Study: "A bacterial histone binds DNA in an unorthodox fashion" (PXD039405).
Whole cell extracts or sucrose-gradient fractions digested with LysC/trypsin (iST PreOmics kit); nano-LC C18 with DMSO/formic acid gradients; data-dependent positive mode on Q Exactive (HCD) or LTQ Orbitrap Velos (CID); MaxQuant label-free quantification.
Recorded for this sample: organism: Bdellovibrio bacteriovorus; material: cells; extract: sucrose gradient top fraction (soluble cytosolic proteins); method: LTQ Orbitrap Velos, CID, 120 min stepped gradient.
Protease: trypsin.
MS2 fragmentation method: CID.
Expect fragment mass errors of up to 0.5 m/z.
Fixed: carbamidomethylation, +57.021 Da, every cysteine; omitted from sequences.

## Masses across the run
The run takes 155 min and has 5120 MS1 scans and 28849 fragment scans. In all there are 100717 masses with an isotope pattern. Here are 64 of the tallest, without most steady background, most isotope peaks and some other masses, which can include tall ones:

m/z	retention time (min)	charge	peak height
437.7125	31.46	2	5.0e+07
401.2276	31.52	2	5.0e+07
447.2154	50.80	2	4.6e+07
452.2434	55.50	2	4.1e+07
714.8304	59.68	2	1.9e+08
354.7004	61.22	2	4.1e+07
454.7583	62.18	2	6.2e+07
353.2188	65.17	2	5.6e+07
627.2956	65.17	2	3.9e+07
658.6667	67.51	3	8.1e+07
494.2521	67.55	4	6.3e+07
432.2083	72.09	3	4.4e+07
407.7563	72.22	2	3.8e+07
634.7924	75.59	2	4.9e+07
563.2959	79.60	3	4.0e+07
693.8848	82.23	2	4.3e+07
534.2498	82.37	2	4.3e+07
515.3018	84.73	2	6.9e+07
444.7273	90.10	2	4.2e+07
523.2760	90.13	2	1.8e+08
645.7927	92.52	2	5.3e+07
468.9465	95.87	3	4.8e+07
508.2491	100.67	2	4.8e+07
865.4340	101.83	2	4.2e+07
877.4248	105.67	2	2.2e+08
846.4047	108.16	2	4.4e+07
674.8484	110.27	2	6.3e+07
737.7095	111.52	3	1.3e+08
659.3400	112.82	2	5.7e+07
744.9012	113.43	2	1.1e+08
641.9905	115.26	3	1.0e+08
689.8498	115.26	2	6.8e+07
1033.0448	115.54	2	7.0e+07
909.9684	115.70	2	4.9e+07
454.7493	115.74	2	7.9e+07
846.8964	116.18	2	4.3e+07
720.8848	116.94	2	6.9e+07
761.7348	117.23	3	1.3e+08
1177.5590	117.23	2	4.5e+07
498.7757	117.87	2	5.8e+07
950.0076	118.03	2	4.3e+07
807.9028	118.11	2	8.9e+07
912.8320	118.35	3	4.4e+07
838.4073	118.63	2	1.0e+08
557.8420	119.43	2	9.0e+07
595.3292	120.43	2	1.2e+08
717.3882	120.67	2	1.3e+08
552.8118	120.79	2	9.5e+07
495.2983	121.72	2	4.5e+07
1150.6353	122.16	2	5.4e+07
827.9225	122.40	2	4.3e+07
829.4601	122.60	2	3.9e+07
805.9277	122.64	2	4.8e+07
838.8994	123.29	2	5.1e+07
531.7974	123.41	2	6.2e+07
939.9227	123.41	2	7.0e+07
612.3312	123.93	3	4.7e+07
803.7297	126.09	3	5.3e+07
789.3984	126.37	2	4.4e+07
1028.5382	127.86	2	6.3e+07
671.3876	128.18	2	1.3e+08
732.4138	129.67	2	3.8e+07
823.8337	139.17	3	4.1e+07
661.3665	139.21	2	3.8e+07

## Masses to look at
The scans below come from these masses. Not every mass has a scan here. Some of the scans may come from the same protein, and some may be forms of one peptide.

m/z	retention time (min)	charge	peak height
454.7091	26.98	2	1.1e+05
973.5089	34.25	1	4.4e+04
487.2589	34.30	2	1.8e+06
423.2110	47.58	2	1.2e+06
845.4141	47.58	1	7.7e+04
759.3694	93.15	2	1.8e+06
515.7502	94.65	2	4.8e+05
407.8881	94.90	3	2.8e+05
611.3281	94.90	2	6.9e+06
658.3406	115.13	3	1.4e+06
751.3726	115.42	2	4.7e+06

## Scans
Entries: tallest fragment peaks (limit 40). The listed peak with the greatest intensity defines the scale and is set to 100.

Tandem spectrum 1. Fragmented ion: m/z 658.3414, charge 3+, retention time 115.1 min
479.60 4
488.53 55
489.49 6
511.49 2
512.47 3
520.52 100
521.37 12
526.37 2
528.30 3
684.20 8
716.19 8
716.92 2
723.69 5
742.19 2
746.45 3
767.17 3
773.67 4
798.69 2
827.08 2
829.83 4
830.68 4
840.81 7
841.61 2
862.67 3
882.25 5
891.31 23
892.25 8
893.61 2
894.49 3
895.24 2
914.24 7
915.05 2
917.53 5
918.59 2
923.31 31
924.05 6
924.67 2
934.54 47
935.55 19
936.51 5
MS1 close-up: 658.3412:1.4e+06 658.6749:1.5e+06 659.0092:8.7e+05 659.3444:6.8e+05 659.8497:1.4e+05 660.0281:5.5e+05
Assignments: {"y4": 528.30, "y8^2+": 520.52, "y14^2+": 894.49, "y15^2+": 923.31, "b8": 934.54, "b8 isotope": 935.55}
Suggested sequence: KGELDYLDLRIESFM[+15.9949]K
How sure: high, 99%
Source protein: ABC-type Dipeptide transport protein, periplasmic (dppA, Q6MQU9)

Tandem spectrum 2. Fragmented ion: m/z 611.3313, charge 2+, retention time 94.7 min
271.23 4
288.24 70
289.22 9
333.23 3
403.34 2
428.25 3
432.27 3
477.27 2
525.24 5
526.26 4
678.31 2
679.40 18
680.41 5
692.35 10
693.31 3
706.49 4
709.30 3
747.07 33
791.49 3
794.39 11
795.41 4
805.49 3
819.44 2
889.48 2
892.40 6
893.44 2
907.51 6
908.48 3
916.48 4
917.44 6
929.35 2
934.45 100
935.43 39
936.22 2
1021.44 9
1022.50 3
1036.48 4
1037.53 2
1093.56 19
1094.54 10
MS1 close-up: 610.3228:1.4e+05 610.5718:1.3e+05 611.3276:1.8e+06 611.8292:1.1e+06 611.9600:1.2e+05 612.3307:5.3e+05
Assignments: {"y2": 288.24, "y3": 403.34, "y5": 679.40, "y6": 794.39, "y7": 907.51, "y8": 1036.48, "y9": 1093.56, "b4": 428.25, "b6": 706.49, "b7": 819.44, "b8": 934.45, "y2-NH3": 271.23, "y7-H2O": 889.48, "b5-H2O": 525.24, "b8-H2O": 916.48, "b8-NH3": 917.44, "a6": 678.31, "a7": 791.49, "y5 isotope": 680.41, "y6 isotope": 795.41, "y7 isotope": 908.48, "b8 isotope": 935.43, "y8 isotope": 1037.53, "y9 isotope": 1094.54}
Suggested sequence: KGELDYLDLR
How sure: low, 50%
Next best: KGELDYIDLR, low, 50%
I/L variants: identical fragment masses.
Source protein: ABC-type Dipeptide transport protein, periplasmic (dppA, Q6MQU9)

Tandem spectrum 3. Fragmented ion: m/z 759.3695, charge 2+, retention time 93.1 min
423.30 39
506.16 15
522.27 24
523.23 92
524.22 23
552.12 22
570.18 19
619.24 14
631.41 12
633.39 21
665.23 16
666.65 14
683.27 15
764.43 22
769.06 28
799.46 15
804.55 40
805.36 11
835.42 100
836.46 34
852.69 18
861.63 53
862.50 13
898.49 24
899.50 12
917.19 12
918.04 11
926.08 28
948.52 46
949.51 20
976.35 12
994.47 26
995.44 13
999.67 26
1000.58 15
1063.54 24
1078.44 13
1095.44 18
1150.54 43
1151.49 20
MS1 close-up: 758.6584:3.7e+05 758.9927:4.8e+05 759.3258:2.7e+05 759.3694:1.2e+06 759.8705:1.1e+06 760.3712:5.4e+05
Assignments: {"y3": 423.30, "y4": 522.27, "y7": 764.43, "y8": 835.42, "y9": 948.52, "y10": 1063.54, "y11": 1150.54, "b5": 570.18, "b6": 683.27, "b11": 1095.44, "y10-H2O^2+": 523.23, "b5-H2O": 552.12, "b6-H2O": 665.23, "b11-NH3": 1078.44, "y8 isotope": 836.46, "y9 isotope": 949.51, "y11 isotope": 1151.49}
Suggested sequence: YGM[+15.9949]SDLANGAVYIK
How sure: high, 99%
Source protein: ABC-type Dipeptide transport protein, periplasmic (dppA, Q6MQU9)

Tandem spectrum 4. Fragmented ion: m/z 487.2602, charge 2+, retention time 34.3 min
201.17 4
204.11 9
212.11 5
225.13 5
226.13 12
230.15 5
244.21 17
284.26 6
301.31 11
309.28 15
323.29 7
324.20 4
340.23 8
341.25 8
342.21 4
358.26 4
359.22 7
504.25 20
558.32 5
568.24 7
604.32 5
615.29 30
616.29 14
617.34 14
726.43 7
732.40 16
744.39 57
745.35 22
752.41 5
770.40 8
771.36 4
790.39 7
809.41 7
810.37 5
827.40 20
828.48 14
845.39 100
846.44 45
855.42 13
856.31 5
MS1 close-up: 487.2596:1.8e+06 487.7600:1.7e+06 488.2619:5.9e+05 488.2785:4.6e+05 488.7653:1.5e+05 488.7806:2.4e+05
Assignments: {"y2": 204.11, "y5": 558.32, "y6": 615.29, "y7": 744.39, "y8": 845.39, "b2": 230.15, "b3": 359.22, "b7": 770.40, "b8": 827.40, "y7-H2O": 726.43, "b2-H2O": 212.11, "b3-H2O": 341.25, "b7-H2O": 752.41, "b8-H2O": 809.41, "y4^2+ or b5^2+": 244.21, "y6 isotope": 616.29, "y7 isotope": 745.35, "b7 isotope": 771.36, "b8 isotope": 828.48, "y8 isotope": 846.44}
Suggested sequence: KTEGAPWGK
How sure: high, 99%
Source protein: ABC-type Dipeptide transport protein, periplasmic (dppA, Q6MQU9)

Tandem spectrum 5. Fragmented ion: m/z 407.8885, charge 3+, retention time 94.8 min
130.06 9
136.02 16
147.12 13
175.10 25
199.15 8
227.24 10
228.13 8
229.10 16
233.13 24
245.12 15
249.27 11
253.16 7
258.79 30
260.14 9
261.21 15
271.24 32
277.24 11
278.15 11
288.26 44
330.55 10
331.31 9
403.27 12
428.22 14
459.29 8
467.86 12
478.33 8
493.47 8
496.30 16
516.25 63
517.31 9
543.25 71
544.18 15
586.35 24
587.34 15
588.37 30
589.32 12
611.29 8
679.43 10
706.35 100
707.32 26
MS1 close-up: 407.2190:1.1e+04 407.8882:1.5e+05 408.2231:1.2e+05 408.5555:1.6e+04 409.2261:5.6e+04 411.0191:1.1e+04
Assignments: {"y1": 175.10, "y2": 288.26, "y3": 403.27, "y4": 516.25, "y4^2+": 258.79, "y5": 679.43, "b4": 428.22, "b5": 543.25, "b6": 706.35, "b8^2+": 467.86, "imm(Y)": 136.02, "y4 isotope": 517.31, "b5 isotope": 544.18, "b6 isotope": 707.32}
Suggested sequence: KGELDYLDLR
How sure: low, 50%
Next best: KGELDYIDLR, low, 50%
I/L variants: identical fragment masses.
Source protein: ABC-type Dipeptide transport protein, periplasmic (dppA, Q6MQU9)

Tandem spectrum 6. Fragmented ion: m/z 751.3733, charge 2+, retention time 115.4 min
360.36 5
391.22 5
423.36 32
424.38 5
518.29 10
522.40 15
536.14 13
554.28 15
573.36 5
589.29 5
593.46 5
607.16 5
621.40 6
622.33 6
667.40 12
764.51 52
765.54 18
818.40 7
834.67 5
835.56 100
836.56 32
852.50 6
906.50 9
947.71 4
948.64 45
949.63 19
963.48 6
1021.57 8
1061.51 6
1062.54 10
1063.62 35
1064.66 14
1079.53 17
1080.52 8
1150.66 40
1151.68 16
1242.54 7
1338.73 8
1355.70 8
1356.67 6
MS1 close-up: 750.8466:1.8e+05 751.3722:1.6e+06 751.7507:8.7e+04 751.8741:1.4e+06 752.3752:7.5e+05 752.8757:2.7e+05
Relative to scan 3, the neutral mass is about 15.99 Da lighter. Recurring here: scan 3's y3, y4, y7, y8, y9, y10 and y11. Shifted by that mass: scan 3's b5 to 554.28, b6 to 667.40, b11 to 1079.53.
Assignments: {"y3": 423.36, "y4": 522.40, "y5": 593.46, "y7": 764.51, "y8": 835.56, "y9": 948.64, "y10": 1063.62, "y11": 1150.66, "b5": 554.28, "b6": 667.40, "b8": 852.50, "b11": 1079.53, "b12": 1242.54, "b13": 1355.70, "b5-H2O": 536.14, "b10-NH3": 963.48, "b11-H2O": 1061.51, "b11-NH3": 1062.54, "y3 isotope": 424.38, "y7 isotope": 765.54, "y8 isotope": 836.56, "y9 isotope": 949.63, "y10 isotope": 1064.66, "b11 isotope": 1080.52, "y11 isotope": 1151.68, "b13 isotope": 1356.67}
Suggested sequence: YGMSDLANGAVYIK
How sure: high, 99%
Source protein: ABC-type Dipeptide transport protein, periplasmic (dppA, Q6MQU9)

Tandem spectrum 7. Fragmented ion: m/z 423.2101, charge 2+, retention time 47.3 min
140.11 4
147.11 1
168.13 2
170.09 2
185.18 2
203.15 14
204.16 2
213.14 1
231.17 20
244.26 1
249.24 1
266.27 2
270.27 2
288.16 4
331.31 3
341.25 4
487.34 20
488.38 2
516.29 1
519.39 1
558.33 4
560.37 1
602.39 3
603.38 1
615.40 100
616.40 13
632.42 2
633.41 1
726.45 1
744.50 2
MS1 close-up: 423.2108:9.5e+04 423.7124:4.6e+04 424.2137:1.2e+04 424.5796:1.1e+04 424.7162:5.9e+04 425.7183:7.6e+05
Relative to scan 4, this peptide measures about 128.10 Da lighter. The peaks in common include scan 4's y5, y6 and y7. Moved by the same mass: scan 4's b3 to 231.17 (b2 here).
Assignments: {"y4": 487.34, "y5": 558.33, "y6": 615.40, "y7": 744.50, "b2": 231.17, "b3": 288.16, "b4-H2O": 341.25, "a2": 203.15, "a4": 331.31, "y4 isotope": 488.38, "y6 isotope": 616.40}
Suggested sequence: TEGAPWGK
How sure: high, 99%
Source protein: ABC-type Dipeptide transport protein, periplasmic (dppA, Q6MQU9)

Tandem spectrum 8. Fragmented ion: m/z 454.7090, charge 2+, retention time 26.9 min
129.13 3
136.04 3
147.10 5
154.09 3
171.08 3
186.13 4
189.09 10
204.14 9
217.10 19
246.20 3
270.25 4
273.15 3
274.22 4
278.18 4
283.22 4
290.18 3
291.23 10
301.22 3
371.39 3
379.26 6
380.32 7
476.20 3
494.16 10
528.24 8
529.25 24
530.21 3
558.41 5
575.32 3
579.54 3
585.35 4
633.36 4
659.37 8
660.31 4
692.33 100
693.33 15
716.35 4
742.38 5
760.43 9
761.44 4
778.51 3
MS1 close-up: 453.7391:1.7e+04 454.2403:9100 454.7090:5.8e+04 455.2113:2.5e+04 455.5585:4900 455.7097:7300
Assignments: {"y1": 147.10, "y5": 529.25, "y6": 692.33, "b2": 217.10, "b4": 494.16, "y1-H2O": 129.13, "y3-NH3": 301.22, "b4-H2O": 476.20, "a2": 189.09, "imm(Y)": 136.04, "y5 isotope": 530.21, "y6 isotope": 693.33}
Suggested sequence: SEYNPGNK
How sure: high, 98%
Source protein: ABC-type Dipeptide transport protein, periplasmic (dppA, Q6MQU9)

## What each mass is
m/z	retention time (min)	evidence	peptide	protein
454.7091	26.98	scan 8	SEYNPGNK	dppA
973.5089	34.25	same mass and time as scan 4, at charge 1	KTEGAPWGK	dppA
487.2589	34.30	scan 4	KTEGAPWGK	dppA
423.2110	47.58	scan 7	TEGAPWGK	dppA
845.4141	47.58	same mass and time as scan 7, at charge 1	TEGAPWGK	dppA
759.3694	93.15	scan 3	YGM[+15.9949]SDLANGAVYIK	dppA
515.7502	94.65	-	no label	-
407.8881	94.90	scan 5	KGELDYLDLR (I or L uncertain)	dppA
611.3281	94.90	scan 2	KGELDYLDLR (I or L uncertain)	dppA
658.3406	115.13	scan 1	KGELDYLDLRIESFM[+15.9949]K	dppA
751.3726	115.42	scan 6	YGMSDLANGAVYIK	dppA

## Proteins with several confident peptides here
- Scans 1, 2, 3, 4, 5, 6, 7 and 8: 6 peptides of ABC-type Dipeptide transport protein, periplasmic (dppA, Q6MQU9). These scans cover residues 247-271 and 322-343 of its 540 residues.